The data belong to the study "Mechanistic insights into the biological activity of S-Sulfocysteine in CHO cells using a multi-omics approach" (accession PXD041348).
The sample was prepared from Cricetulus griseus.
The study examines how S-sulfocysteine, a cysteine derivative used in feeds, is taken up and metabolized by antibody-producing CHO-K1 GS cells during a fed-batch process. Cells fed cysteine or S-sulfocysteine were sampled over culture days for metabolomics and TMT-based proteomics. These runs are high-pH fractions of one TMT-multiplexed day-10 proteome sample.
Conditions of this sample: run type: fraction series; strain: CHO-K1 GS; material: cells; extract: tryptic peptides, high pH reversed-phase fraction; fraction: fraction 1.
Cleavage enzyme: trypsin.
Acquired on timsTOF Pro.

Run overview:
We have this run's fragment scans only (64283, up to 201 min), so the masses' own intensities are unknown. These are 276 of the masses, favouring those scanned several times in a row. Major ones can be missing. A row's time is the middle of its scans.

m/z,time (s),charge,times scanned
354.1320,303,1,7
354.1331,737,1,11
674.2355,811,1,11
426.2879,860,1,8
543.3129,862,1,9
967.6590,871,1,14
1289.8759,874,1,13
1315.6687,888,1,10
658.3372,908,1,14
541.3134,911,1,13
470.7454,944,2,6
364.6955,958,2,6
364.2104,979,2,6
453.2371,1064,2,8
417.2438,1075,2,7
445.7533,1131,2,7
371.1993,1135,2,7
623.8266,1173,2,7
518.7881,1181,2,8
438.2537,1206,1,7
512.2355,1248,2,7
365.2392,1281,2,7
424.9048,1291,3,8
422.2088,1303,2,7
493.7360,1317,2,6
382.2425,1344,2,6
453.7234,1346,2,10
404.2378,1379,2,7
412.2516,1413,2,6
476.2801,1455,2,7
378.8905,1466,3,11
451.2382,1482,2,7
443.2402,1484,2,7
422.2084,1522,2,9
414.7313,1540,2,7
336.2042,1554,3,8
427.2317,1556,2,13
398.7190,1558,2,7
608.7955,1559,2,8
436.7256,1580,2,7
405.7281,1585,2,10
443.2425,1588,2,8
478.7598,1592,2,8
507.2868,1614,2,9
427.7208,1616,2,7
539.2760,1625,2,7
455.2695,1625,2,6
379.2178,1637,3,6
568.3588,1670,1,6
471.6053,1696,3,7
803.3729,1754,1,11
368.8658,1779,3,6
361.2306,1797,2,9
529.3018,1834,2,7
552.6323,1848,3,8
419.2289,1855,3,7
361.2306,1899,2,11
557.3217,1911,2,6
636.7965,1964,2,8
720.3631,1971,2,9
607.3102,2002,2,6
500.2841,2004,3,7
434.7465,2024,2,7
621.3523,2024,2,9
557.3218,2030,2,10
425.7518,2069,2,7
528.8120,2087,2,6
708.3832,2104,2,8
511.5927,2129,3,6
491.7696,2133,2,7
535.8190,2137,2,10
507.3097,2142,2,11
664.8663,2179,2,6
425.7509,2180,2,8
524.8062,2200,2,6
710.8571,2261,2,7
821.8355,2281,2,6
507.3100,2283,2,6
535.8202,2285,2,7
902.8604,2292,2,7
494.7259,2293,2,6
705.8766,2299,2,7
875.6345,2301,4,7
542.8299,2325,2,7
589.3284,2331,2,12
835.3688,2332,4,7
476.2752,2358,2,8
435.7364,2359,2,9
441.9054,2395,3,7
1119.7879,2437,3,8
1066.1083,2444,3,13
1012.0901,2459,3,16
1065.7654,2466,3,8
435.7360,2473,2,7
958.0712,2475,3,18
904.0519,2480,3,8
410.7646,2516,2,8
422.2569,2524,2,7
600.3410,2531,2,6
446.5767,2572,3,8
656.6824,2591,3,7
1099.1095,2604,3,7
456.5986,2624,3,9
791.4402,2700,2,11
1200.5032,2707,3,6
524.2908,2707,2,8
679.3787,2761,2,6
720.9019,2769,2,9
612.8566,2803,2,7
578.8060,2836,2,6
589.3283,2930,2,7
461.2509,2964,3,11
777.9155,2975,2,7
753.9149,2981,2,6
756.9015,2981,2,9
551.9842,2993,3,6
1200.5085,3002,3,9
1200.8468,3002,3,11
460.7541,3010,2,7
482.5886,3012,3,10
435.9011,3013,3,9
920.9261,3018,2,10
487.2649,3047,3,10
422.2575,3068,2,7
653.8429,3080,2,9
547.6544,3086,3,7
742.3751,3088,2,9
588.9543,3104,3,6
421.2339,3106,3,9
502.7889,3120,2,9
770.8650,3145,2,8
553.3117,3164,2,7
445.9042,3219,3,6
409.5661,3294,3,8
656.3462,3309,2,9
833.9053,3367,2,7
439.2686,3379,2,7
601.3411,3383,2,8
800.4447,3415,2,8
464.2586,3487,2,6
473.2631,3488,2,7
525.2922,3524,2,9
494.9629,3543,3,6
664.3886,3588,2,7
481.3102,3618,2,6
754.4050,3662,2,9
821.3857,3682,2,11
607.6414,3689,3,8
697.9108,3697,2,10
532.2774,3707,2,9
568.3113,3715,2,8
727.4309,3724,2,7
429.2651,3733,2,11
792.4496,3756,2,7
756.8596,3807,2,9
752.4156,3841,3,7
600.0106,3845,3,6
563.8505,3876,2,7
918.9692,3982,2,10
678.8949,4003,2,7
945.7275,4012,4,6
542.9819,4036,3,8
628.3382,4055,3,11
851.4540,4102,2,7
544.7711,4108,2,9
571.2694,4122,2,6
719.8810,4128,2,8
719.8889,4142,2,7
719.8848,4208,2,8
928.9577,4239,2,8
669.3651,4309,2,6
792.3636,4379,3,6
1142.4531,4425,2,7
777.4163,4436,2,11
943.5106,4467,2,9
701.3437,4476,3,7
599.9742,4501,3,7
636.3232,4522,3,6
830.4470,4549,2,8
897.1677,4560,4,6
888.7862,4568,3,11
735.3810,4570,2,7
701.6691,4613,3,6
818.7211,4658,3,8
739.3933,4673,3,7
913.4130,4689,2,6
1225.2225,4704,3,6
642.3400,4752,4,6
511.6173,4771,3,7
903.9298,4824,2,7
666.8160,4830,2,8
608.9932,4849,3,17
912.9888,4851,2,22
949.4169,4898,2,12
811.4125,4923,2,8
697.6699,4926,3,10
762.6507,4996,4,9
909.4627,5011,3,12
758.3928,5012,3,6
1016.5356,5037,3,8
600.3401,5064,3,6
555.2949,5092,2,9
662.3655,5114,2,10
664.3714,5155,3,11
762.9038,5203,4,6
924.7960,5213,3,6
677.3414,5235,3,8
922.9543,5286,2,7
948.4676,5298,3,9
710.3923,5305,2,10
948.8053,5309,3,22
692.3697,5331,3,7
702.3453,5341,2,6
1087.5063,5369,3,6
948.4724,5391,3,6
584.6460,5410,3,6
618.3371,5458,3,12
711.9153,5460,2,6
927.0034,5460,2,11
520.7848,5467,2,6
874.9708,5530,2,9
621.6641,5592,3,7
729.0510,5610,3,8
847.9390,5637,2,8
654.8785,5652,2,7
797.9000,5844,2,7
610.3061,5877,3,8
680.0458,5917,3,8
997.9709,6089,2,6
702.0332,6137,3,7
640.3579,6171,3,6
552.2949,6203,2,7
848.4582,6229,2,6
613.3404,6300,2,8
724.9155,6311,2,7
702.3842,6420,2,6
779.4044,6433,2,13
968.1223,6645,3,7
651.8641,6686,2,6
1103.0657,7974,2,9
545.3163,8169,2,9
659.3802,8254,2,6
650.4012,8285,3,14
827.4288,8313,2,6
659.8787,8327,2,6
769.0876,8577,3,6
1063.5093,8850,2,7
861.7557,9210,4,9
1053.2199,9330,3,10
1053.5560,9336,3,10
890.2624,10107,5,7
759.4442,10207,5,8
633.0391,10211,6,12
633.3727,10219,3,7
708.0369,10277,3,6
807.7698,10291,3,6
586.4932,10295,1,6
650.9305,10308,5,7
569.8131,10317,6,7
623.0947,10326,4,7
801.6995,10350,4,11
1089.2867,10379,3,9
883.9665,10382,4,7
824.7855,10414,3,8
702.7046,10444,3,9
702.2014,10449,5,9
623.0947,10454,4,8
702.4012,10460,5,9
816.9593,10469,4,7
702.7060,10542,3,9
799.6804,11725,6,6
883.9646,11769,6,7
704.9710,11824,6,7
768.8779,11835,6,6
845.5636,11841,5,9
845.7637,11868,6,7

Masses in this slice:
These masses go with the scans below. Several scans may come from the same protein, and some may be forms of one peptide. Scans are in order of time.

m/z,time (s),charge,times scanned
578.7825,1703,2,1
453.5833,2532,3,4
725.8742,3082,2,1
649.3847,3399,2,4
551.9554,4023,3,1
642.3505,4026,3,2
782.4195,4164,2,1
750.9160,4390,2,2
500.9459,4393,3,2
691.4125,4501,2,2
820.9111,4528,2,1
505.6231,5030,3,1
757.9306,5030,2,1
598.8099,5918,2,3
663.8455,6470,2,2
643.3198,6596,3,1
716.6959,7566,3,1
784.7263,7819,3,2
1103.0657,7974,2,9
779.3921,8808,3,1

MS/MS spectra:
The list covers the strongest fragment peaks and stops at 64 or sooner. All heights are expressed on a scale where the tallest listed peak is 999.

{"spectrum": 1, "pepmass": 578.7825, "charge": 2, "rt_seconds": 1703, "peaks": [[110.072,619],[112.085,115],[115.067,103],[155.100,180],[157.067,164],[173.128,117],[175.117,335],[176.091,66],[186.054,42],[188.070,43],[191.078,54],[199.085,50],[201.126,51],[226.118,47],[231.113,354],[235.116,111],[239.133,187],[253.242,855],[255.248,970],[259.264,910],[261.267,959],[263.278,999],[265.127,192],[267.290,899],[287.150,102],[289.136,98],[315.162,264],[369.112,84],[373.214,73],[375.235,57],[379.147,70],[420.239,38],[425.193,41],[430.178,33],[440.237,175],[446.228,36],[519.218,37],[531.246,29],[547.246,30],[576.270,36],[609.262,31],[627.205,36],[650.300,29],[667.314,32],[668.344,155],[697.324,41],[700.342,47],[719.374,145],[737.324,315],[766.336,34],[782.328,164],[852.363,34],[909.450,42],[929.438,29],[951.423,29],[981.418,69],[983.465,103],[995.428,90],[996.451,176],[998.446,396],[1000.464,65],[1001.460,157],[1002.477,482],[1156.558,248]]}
Peak identities:
175.12 → y1
737.32 → y6
1156.56 → prec
782.33 → b4
375.24 → y3
420.24 → b1
667.31 → b3
650.30 → y5
Interpretation: (+304.21)-DSC(+57.02)DTVR
P(correct): 90%
Not ruled out: n/a

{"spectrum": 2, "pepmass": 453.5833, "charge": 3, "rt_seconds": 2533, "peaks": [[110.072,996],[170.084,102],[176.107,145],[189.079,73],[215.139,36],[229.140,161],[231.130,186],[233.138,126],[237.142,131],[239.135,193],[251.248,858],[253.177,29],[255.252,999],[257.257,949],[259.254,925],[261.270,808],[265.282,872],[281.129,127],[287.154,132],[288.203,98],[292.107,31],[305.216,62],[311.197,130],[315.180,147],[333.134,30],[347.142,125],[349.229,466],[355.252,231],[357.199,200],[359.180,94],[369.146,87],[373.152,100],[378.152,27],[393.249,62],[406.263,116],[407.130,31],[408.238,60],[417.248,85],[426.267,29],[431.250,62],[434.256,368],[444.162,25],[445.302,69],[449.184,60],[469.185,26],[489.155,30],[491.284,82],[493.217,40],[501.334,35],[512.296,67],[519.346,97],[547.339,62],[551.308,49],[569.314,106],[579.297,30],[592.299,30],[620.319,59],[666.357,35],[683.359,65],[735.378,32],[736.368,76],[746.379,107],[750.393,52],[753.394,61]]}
Peak identities:
110.07 → imm H
434.26 → b1
406.26 → a1
569.31 → y5
288.20 → y2
519.35 → a2
512.30 → y4
683.36 → y6
305.22 → cleaved tag
547.34 → b2
408.24 → y3-NH3
551.31 → y5-H2O
Interpretation: (+304.21)-ELENGSHIR
P(correct): 99%
Not ruled out: n/a

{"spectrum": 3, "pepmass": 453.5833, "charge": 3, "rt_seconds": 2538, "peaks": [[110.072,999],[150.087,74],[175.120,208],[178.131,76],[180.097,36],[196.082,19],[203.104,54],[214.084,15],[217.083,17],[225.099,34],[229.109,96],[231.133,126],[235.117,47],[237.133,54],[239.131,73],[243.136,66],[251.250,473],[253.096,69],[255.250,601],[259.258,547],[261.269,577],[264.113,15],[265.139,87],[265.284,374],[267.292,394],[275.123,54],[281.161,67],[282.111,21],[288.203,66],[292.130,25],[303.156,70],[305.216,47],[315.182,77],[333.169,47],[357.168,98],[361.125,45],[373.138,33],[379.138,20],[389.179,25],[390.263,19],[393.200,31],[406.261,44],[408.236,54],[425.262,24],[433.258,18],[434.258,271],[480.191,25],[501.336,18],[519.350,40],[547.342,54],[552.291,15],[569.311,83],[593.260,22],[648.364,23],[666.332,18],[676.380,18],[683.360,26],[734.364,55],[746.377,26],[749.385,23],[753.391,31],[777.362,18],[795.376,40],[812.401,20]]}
The same precursor as scan 2 and at about the same time. Shared peaks include scan 2's b1, b2, y2, y5 and y6.
Peak identities:
110.07 → imm H
434.26 → b1
175.12 → y1
569.31 → y5
288.20 → y2
408.24 → y3-NH3
547.34 → b2
305.22 → cleaved tag
406.26 → a1
795.38 → y7-NH3
519.35 → a2
683.36 → y6
425.26 → y3
812.40 → y7
676.38 → b3
666.33 → y6-NH3
552.29 → y5-NH3
Interpretation: (+304.21)-ELENGSHIR
P(correct): 99%
Not ruled out: n/a

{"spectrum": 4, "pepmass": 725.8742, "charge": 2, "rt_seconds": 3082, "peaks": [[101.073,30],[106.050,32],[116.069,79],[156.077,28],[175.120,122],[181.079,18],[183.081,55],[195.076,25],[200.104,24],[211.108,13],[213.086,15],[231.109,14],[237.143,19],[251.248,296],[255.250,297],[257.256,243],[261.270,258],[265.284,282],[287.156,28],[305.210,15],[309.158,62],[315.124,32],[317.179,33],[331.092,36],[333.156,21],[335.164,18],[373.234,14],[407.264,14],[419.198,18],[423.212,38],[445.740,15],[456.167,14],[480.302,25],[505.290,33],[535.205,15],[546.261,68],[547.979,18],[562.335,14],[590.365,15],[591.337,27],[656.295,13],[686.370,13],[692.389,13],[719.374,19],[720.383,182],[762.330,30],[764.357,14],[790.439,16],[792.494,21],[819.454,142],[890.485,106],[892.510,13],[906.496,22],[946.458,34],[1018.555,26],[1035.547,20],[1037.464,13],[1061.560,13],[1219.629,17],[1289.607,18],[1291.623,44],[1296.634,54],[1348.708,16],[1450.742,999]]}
Peak identities:
1450.74 → prec
175.12 → y1
546.26 → y4
946.46 → y8
505.29 → b2
762.33 → y6
Interpretation: (+304.21)-AELATDQQDR
P(correct): 45%
Not ruled out: n/a

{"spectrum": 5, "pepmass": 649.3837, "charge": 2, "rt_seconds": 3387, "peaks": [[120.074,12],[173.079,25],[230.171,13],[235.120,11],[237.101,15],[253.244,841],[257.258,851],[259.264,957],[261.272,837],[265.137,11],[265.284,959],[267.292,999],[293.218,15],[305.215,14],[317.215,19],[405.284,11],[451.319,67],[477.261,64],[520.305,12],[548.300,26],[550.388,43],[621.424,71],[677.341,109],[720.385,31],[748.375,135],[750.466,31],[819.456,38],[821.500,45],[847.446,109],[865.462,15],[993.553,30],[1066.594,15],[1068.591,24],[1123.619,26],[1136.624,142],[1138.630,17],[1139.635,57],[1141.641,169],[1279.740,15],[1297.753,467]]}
Peak identities:
1297.75 → prec
748.38 → b5
847.45 → b6
677.34 → b4
621.42 → y3
451.32 → y1
477.26 → b2
821.50 → y5
550.39 → y2
819.46 → a6
720.39 → a5
750.47 → y4
548.30 → b3
305.22 → cleaved tag
520.31 → a3
Interpretation: (+304.21)-GDAEAVK(+304.21)
P(correct): 90%
Not ruled out: n/a

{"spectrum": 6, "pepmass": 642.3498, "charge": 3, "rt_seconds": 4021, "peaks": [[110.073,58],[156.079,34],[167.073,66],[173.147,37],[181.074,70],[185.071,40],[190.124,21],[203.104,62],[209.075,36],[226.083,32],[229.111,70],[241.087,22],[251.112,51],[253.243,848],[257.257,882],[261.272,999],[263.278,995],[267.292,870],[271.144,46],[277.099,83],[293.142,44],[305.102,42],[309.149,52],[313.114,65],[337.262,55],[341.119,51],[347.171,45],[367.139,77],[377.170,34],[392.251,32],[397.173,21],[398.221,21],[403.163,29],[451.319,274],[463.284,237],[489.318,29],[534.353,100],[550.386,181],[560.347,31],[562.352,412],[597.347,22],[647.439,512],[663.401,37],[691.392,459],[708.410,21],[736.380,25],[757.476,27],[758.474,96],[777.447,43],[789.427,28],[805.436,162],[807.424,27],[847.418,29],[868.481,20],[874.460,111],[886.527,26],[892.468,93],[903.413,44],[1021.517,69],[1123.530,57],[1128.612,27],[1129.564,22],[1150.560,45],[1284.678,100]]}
Peak identities:
647.44 → y3
691.39 → b4
562.35 → b3
451.32 → y1
463.28 → b2
550.39 → y2
805.44 → b5
874.46 → b6-H2O
534.35 → a3
758.47 → y4-NH3
892.47 → b6
1021.52 → b7
1150.56 → b8
663.40 → a4
392.25 → b1
886.53 → y5-H2O
Interpretation: (+304.21)-SAVENSEEQPVK(+304.21)
P(correct): 99%
Not ruled out: n/a

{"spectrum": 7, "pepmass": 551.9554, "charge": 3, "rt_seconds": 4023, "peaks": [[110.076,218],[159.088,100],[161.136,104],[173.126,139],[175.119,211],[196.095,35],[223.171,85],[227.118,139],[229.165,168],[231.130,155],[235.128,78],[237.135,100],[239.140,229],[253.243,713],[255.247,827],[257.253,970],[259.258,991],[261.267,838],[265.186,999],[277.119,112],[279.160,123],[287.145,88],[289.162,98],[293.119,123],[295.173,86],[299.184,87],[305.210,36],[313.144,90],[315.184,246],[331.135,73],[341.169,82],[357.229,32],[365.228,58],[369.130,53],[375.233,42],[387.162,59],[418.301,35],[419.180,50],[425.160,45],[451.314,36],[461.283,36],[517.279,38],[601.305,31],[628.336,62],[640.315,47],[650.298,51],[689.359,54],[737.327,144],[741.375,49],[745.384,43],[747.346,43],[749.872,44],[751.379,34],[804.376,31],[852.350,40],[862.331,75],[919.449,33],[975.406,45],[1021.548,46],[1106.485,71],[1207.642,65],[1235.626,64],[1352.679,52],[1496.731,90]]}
Against scan 1, this peptide measures about 497.29 Da heavier. Shared peaks include that scan's y1, y3, y5 and y6.
Peak identities:
175.12 → y1
737.33 → y6
650.30 → y5
640.32 → b8++
375.23 → y3
852.35 → y7
418.30 → b1
357.23 → y3-H2O
Interpretation: (+304.21)-LLDRDSC(+57.02)DTVR
P(correct): 90%
Not ruled out: n/a

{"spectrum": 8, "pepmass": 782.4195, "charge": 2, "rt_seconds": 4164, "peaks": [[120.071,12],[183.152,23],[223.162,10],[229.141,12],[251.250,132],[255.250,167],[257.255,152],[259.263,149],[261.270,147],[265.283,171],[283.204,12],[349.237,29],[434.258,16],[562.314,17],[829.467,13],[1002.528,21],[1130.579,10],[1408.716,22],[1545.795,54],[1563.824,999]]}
Peak identities:
1563.82 → prec
1002.53 → y10
562.31 → b2
434.26 → b1
829.47 → b5
1130.58 → y11
Interpretation: (+304.21)-EQPLGLSSSGER
P(correct): 90%
Not ruled out: n/a

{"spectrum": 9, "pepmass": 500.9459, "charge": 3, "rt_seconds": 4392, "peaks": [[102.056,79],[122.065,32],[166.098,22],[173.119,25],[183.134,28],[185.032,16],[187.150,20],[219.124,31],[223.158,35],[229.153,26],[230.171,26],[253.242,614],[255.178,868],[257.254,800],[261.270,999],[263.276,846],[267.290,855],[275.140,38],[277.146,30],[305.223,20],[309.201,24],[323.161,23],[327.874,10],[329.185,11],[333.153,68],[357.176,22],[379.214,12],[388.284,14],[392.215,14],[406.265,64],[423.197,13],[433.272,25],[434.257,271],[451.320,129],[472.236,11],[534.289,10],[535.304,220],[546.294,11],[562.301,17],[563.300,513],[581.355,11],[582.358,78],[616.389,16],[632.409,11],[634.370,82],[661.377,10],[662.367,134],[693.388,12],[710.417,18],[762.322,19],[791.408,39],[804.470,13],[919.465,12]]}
Peak identities:
563.30 → b2
434.26 → b1
535.30 → a2
662.37 → b3
451.32 → y1
634.37 → a3
102.06 → imm E
582.36 → y2
406.27 → a1
791.41 → b4
357.18 → internal-VEQ
710.42 → y3
693.39 → y3-NH3
919.47 → b5
534.29 → y6++
Interpretation: (+304.21)-EEVEQMK(+304.21)
P(correct): 99%
Not ruled out: n/a

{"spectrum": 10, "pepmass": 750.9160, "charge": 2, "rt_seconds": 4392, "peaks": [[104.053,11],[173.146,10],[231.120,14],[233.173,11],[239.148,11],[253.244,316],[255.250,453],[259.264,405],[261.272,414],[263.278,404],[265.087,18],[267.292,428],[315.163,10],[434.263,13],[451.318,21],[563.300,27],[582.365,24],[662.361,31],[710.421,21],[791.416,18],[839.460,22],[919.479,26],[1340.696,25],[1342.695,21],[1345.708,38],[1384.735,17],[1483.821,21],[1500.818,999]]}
The same neutral mass as scan 9, in a different charge state and at about the same time. Recurring here: scan 9's b1, b2, b3, b4, b5, y1, y2 and y3.
Peak identities:
1500.82 → prec
662.36 → b3
563.30 → b2
919.48 → b5
582.37 → y2
839.46 → y4
451.32 → y1
710.42 → y3
791.42 → b4
434.26 → b1
104.05 → imm M
Interpretation: (+304.21)-EEVEQMK(+304.21)
P(correct): 90%
Not ruled out: n/a

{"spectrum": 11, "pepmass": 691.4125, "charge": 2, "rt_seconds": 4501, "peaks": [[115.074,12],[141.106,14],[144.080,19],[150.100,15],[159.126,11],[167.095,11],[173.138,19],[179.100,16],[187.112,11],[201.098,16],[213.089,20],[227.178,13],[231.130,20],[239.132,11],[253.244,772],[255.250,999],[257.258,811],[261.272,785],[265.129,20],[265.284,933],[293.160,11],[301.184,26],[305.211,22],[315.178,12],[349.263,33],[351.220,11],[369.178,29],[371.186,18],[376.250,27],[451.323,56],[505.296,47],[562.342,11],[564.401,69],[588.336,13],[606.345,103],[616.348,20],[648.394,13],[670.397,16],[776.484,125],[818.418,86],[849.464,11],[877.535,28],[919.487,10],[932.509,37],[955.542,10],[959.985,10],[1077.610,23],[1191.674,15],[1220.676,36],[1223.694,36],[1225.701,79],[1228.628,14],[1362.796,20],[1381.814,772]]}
Peak identities:
1381.81 → prec
776.48 → y4
606.35 → b3
818.42 → b5
564.40 → y2
451.32 → y1
505.30 → b2
877.54 → y5
376.25 → b1
588.34 → b3-H2O
Interpretation: (+304.21)-AETPDIK(+304.21)
P(correct): 45%
Not ruled out: n/a

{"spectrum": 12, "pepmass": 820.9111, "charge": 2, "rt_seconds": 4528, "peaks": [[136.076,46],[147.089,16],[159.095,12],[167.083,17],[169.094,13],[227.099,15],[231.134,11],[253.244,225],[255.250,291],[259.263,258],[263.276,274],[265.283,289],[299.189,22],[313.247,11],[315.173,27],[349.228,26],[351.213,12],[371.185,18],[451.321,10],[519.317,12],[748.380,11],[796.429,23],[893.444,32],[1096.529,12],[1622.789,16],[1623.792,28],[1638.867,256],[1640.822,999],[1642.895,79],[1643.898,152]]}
Peak identities:
1640.82 → prec
136.08 → imm Y
893.44 → y7
519.32 → b2
1096.53 → b7
748.38 → b4
Interpretation: (+304.21)-VDNDYNALQER
P(correct): 90%
Not ruled out: n/a

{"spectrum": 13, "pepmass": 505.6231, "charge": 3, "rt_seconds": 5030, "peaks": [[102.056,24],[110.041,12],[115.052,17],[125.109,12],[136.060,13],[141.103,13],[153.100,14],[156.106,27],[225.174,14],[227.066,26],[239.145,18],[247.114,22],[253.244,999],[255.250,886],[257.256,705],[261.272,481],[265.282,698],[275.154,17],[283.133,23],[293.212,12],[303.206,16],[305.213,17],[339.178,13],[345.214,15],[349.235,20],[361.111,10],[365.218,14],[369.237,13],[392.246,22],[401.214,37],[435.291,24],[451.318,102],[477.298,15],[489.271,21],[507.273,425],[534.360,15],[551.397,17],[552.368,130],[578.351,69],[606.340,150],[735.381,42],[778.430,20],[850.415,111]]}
Peak identities:
507.27 → b2
606.34 → b3
552.37 → y2
850.42 → b5
451.32 → y1
578.35 → a3
735.38 → b4
102.06 → imm E
392.25 → b1
305.21 → cleaved tag
534.36 → y2-H2O
Interpretation: (+304.21)-SDVEDLTK(+304.21)
P(correct): 99%
Not ruled out: n/a

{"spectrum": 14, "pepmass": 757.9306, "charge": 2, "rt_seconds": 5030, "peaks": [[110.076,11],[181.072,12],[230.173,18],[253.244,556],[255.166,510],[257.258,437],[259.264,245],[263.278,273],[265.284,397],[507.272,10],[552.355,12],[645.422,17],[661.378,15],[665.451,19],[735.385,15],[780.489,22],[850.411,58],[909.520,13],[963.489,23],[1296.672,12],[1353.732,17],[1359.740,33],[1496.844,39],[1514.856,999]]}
The same neutral mass as scan 13, in a different charge state and at about the same time. Recurring here: that scan's b2, b4 and b5.
Peak identities:
1514.86 → prec
850.41 → b5
963.49 → b6
665.45 → y3
735.39 → b4
909.52 → y5
507.27 → b2
Interpretation: (+304.21)-SDVEDLTK(+304.21)
P(correct): 80%
Not ruled out: n/a

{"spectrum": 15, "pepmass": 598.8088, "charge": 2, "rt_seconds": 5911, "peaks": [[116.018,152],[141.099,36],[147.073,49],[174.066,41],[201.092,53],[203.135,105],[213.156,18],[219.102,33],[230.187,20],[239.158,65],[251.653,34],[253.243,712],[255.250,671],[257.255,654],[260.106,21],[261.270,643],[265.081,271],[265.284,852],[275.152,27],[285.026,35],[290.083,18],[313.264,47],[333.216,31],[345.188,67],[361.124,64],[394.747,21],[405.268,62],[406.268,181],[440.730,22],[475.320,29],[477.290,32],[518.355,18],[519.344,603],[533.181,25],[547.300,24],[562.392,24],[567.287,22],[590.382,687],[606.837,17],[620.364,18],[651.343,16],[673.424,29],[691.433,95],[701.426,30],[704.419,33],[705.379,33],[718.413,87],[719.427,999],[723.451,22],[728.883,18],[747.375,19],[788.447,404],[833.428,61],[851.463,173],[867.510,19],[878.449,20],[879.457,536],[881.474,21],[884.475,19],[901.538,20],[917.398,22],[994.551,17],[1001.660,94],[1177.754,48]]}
Peak identities:
719.43 → b4
590.38 → b3
519.34 → b2
879.46 → b5
406.27 → b1
851.46 → a5
691.43 → a4
701.43 → b4-H2O
562.39 → a3
Interpretation: (+304.21)-TIAEC(+57.02)LAD
P(correct): 90%
Not ruled out: n/a

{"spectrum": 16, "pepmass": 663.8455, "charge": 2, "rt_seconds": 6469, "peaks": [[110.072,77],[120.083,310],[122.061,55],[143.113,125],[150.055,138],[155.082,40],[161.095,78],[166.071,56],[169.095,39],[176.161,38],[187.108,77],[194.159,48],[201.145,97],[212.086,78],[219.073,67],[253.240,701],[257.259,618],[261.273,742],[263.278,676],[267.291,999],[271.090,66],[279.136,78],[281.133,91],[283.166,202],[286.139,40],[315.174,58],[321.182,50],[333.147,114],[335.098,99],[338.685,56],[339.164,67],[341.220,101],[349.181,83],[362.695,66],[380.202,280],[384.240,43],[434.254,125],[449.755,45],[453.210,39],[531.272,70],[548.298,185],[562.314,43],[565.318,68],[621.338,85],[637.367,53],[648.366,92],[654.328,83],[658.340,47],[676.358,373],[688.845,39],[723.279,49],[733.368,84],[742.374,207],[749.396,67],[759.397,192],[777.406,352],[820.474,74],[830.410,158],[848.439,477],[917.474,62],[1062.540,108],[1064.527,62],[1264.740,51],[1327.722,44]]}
Peak identities:
848.44 → b5
676.36 → b3
777.41 → b4
120.08 → imm F
759.40 → b4-H2O
548.30 → b2
434.25 → b1
1062.54 → b7
648.37 → a3
531.27 → b2-NH3
658.34 → b3-H2O
286.14 → internal-AVD
Interpretation: (+304.21)-ENQTAVDVF
P(correct): 98%
Not ruled out: n/a

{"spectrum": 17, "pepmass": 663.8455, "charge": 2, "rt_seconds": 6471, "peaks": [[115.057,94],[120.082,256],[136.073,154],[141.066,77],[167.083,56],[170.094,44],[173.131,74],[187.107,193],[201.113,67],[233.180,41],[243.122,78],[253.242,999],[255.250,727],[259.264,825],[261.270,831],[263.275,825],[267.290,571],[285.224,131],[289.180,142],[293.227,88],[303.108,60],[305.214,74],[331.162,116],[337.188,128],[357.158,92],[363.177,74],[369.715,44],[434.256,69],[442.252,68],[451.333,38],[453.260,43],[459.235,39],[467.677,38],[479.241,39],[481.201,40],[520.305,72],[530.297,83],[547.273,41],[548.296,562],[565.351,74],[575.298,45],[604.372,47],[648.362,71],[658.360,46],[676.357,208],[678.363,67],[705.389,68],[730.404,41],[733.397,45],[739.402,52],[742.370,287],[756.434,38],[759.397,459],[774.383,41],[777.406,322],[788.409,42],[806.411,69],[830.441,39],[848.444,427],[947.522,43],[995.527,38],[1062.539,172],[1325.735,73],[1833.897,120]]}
The same precursor as scan 16 and at about the same time. Recurring here: scan 16's b1, b2, b3, b4, b5 and b7.
Peak identities:
548.30 → b2
759.40 → b4-H2O
848.44 → b5
777.41 → b4
120.08 → imm F
676.36 → b3
1062.54 → b7
305.21 → cleaved tag
520.31 → a2
648.36 → a3
434.26 → b1
947.52 → b6
830.44 → b5-H2O
Interpretation: (+304.21)-ENQTAVDVF
P(correct): 99%
Not ruled out: n/a

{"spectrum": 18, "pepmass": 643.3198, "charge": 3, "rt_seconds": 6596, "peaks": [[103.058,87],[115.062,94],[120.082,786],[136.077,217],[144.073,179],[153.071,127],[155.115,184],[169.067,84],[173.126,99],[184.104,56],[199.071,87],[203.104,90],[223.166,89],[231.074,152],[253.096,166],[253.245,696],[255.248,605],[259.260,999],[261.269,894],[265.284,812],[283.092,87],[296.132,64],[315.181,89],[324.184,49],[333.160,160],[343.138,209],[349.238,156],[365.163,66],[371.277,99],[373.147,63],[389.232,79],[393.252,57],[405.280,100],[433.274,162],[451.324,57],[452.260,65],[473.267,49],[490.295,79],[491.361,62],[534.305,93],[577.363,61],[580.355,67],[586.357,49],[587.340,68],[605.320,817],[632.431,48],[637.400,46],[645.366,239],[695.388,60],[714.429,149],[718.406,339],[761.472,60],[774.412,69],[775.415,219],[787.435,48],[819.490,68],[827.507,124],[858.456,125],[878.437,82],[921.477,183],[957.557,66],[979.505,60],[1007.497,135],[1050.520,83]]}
Peak identities:
605.32 → b3
120.08 → imm F
718.41 → b4
645.37 → y6
921.48 → y8
433.27 → b1
405.28 → a1
1050.52 → y9
878.44 → b5
490.30 → b2
774.41 → y7
473.27 → b2-NH3
Interpretation: (+304.21)-QGDLC(+57.02)EFEGNLVSR
P(correct): 99%
Not ruled out: n/a

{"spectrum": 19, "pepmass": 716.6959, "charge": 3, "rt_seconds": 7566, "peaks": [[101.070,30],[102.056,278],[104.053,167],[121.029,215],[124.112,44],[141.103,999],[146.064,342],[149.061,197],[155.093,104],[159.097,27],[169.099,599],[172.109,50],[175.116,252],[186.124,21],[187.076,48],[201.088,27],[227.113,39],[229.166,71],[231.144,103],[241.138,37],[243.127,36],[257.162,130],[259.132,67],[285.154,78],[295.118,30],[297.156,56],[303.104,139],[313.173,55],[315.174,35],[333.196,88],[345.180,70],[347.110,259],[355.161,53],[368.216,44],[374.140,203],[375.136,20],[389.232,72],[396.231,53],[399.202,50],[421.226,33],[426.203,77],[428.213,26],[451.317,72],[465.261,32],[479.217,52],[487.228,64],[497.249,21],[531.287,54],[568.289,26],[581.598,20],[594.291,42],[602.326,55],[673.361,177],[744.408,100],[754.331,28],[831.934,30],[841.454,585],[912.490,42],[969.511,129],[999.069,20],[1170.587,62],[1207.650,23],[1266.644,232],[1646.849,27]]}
Peak identities:
841.45 → y9
146.06 → a1
102.06 → imm E
175.12 → y1
1266.64 → y14
374.14 → b3
673.36 → y7
104.05 → imm M
303.10 → b2
257.16 → y2-NH3
969.51 → y11
744.41 → y8
487.23 → b4
297.16 → internal-PAAG
602.33 → y6
531.29 → y5
355.16 → internal-PAEG
912.49 → y10
421.23 → y9++
Interpretation: (+42.01)-MEALPAAGVPAEGAPAAAGAEVR
P(correct): 99%
Not ruled out: n/a

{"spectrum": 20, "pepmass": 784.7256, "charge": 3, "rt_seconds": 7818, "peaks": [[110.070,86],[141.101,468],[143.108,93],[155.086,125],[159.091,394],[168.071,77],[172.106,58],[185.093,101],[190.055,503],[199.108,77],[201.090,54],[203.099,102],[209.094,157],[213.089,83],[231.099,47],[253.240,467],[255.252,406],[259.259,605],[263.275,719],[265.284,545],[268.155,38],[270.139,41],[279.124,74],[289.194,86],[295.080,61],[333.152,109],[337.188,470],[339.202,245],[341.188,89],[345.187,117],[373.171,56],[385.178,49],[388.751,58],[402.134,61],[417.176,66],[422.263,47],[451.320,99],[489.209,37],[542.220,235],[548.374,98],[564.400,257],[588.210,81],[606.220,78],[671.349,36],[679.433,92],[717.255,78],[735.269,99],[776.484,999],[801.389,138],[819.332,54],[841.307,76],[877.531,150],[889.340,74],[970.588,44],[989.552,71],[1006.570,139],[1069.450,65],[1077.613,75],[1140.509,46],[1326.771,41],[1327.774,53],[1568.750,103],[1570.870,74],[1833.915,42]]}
Peak identities:
776.48 → y4
190.06 → b1
159.09 → imm W
564.40 → y2
339.20 → internal-PAVA
877.53 → y5
1006.57 → y6
735.27 → b5
451.32 → y1
679.43 → y3
588.21 → b4-H2O
606.22 → b4
717.26 → b5-H2O
1077.61 → y7
889.34 → b7-H2O
989.55 → y6-NH3
417.18 → internal-TEW
402.13 → b3-H2O
388.75 → y4++
1327.77 → y10-H2O iso1
1326.77 → y10-H2O
Interpretation: (+42.01)-M(+15.99)TEWETATPAVAETPDIK(+304.21)
P(correct): 99%
Not ruled out: n/a

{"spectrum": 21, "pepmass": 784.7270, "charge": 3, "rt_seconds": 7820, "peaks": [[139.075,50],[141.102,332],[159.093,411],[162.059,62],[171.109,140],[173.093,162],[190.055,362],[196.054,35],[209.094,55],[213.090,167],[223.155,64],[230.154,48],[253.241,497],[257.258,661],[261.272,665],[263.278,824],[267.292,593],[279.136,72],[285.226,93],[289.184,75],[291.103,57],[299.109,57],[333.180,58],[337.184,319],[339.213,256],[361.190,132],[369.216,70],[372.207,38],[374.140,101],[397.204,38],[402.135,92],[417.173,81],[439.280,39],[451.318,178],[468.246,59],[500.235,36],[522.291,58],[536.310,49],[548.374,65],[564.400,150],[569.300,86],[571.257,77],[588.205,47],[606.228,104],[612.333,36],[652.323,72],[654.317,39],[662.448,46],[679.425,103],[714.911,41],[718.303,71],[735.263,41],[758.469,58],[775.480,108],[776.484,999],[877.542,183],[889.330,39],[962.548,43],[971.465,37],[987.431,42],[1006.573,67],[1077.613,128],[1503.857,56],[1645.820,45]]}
Same precursor as scan 20 and at about the same time. Shared peaks include scan 20's b5, y1, y2, y3, y4, y5, y6 and y7.
Peak identities:
776.48 → y4
159.09 → imm W
190.06 → b1
877.54 → y5
451.32 → y1
564.40 → y2
1077.61 → y7
606.23 → b4
679.43 → y3
402.14 → b3-H2O
369.22 → internal-TPAV
1006.57 → y6
162.06 → a1
468.25 → internal-PAVAE
758.47 → y4-H2O
291.10 → b2
588.21 → b4-H2O
735.26 → b5
714.91 → y11-NH3++
889.33 → b7-H2O
Interpretation: (+42.01)-M(+15.99)TEWETATPAVAETPDIK(+304.21)
P(correct): 99%
Not ruled out: n/a

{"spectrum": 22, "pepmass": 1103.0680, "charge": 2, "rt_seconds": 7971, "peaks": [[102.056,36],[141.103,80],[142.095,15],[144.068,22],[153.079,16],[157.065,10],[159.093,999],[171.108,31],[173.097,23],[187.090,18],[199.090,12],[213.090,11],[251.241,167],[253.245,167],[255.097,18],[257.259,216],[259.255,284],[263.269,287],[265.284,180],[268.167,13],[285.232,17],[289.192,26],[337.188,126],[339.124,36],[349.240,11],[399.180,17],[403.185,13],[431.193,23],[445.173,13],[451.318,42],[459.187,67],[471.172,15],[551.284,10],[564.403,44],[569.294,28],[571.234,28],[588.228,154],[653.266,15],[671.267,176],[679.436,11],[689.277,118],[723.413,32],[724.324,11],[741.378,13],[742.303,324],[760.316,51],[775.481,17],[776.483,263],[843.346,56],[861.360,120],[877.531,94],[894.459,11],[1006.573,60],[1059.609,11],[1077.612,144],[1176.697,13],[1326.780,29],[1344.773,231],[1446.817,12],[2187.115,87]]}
Relative to scan 20, this peptide measures about 147.03 Da lighter. Shared peaks include scan 20's y1, y2, y3, y4, y5, y6 and y7. Shifted by that mass: that scan's b4 to 459.19 (b3 here), b5 to 588.23 (b4 here).
Peak identities:
159.09 → imm W
742.30 → b6-H2O
776.48 → y4
1344.77 → y10
671.27 → b5-H2O
588.23 → b4
1077.61 → y7
861.36 → b7
689.28 → b5
877.53 → y5
459.19 → b3
1006.57 → y6
843.35 → b7-H2O
760.32 → b6
564.40 → y2
451.32 → y1
102.06 → imm E
723.41 → y11++
569.29 → internal-PAVAET
431.19 → a3
144.07 → b1
255.10 → b2-H2O
403.19 → internal-ETAT
268.17 → internal-PAV
445.17 → internal-EWE
679.44 → y3
1059.61 → y7-H2O
Interpretation: (+42.01)-TEWETATPAVAETPDIK(+304.21)
P(correct): 99%
Not ruled out: n/a

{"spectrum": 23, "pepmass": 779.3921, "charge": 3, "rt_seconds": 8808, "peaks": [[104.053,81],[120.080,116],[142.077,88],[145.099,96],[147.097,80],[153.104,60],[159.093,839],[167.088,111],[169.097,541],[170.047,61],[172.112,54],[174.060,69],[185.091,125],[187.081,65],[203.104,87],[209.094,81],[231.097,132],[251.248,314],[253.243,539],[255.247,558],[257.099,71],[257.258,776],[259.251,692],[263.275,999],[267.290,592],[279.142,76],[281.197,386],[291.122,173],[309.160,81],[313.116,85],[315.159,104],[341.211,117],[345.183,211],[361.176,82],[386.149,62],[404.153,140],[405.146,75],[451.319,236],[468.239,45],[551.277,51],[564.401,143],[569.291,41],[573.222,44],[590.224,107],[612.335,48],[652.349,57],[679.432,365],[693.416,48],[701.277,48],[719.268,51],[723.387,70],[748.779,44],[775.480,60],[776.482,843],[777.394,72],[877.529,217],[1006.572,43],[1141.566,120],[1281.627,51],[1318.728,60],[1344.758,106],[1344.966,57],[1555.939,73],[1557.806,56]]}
Relative to scan 20, the neutral mass is about 16.00 Da lighter. Shared peaks include scan 20's y1, y2, y3, y4, y5 and y6. Shifted by that mass: scan 20's b1 to 174.06, b4 to 590.22, b5 to 719.27.
Peak identities:
776.48 → y4
159.09 → imm W
679.43 → y3
451.32 → y1
877.53 → y5
564.40 → y2
404.15 → b3
590.22 → b4
1344.76 → y10
104.05 → imm M
257.10 → b2-H2O
174.06 → b1
719.27 → b5
1006.57 → y6
569.29 → internal-PAVAET
Interpretation: (+42.01)-MTEWETATPAVAETPDIK(+304.21)
P(correct): 99%
Not ruled out: n/a

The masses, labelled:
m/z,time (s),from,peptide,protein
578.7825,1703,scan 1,(+304.21)-DSC(+57.02)DTVR,Hsp70-binding protein 1 (A0A3L7H5B7)
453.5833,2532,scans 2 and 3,(+304.21)-ELENGSHIR,Mcm3
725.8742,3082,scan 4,(+304.21)-AELATDQQDR (only a guess),"Hsp70-binding protein 1 (A0A3L7H5B7), if the peptide is right"
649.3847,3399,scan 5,(+304.21)-GDAEAVK(+304.21),Lgmn
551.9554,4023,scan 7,(+304.21)-LLDRDSC(+57.02)DTVR,Hsp70-binding protein 1 (A0A3L7H5B7)
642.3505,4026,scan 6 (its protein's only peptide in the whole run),(+304.21)-SAVENSEEQPVK(+304.21),PX domain-containing protein kinase-like protein (A0A061IMA2) (rests on one peptide)
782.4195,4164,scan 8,(+304.21)-EQPLGLSSSGER,RNA polymerase II subunit A C-terminal domain phosphatase (A0A8C2MS52)
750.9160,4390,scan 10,(+304.21)-EEVEQMK(+304.21),Hsp70-binding protein 1 (A0A3L7H5B7)
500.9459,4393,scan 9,(+304.21)-EEVEQMK(+304.21),Hsp70-binding protein 1 (A0A3L7H5B7)
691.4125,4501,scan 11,(+304.21)-AETPDIK(+304.21) (only a guess),"Rps5, if the peptide is right"
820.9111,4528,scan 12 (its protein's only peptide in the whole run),(+304.21)-VDNDYNALQER,Protein NNX3 (A0A8C2MPK4) (rests on one peptide)
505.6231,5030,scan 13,(+304.21)-SDVEDLTK(+304.21),Lgmn
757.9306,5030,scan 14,(+304.21)-SDVEDLTK(+304.21) (uncertain),"Lgmn, if the peptide is right"
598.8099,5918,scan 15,(+304.21)-TIAEC(+57.02)LAD,Rps5
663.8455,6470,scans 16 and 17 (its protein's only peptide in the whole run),(+304.21)-ENQTAVDVF,Rheb (rests on one peptide)
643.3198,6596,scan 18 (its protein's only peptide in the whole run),(+304.21)-QGDLC(+57.02)EFEGNLVSR,Alg12 (rests on one peptide)
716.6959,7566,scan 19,(+42.01)-MEALPAAGVPAEGAPAAAGAEVR,RNA polymerase II subunit A C-terminal domain phosphatase (A0A8C2MS52)
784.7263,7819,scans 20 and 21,(+42.01)-M(+15.99)TEWETATPAVAETPDIK(+304.21),Rps5
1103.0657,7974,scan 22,(+42.01)-TEWETATPAVAETPDIK(+304.21),Rps5
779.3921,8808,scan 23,(+42.01)-MTEWETATPAVAETPDIK(+304.21),Rps5

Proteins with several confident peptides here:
- Scans 1, 7, 9 and 10: 3 peptides of Hsp70-binding protein 1 (LOC113837251, A0A3L7H5B7). These scans cover residues 86-92 and 193-203 of its 357 residues. Scan 4 may belong here too.
- Scans 5 and 13: 2 peptides of Legumain (Lgmn, G3I1H5). These scans cover residues 124-130 and 246-253 of its 438 residues. Scan 14 may belong here too.
- Scans 8 and 19: 2 peptides of RNA polymerase II subunit A C-terminal domain phosphatase (A0A8C2MS52). These scans cover residues 1-23 and 886-897 of its 952 residues.
- Scans 15, 20, 21, 22 and 23: 3 peptides of Small ribosomal subunit protein uS7 (Rps5, A0A061HTF9). These scans cover residues 1-18 and 168-175 of its 204 residues. Scan 11 may belong here too.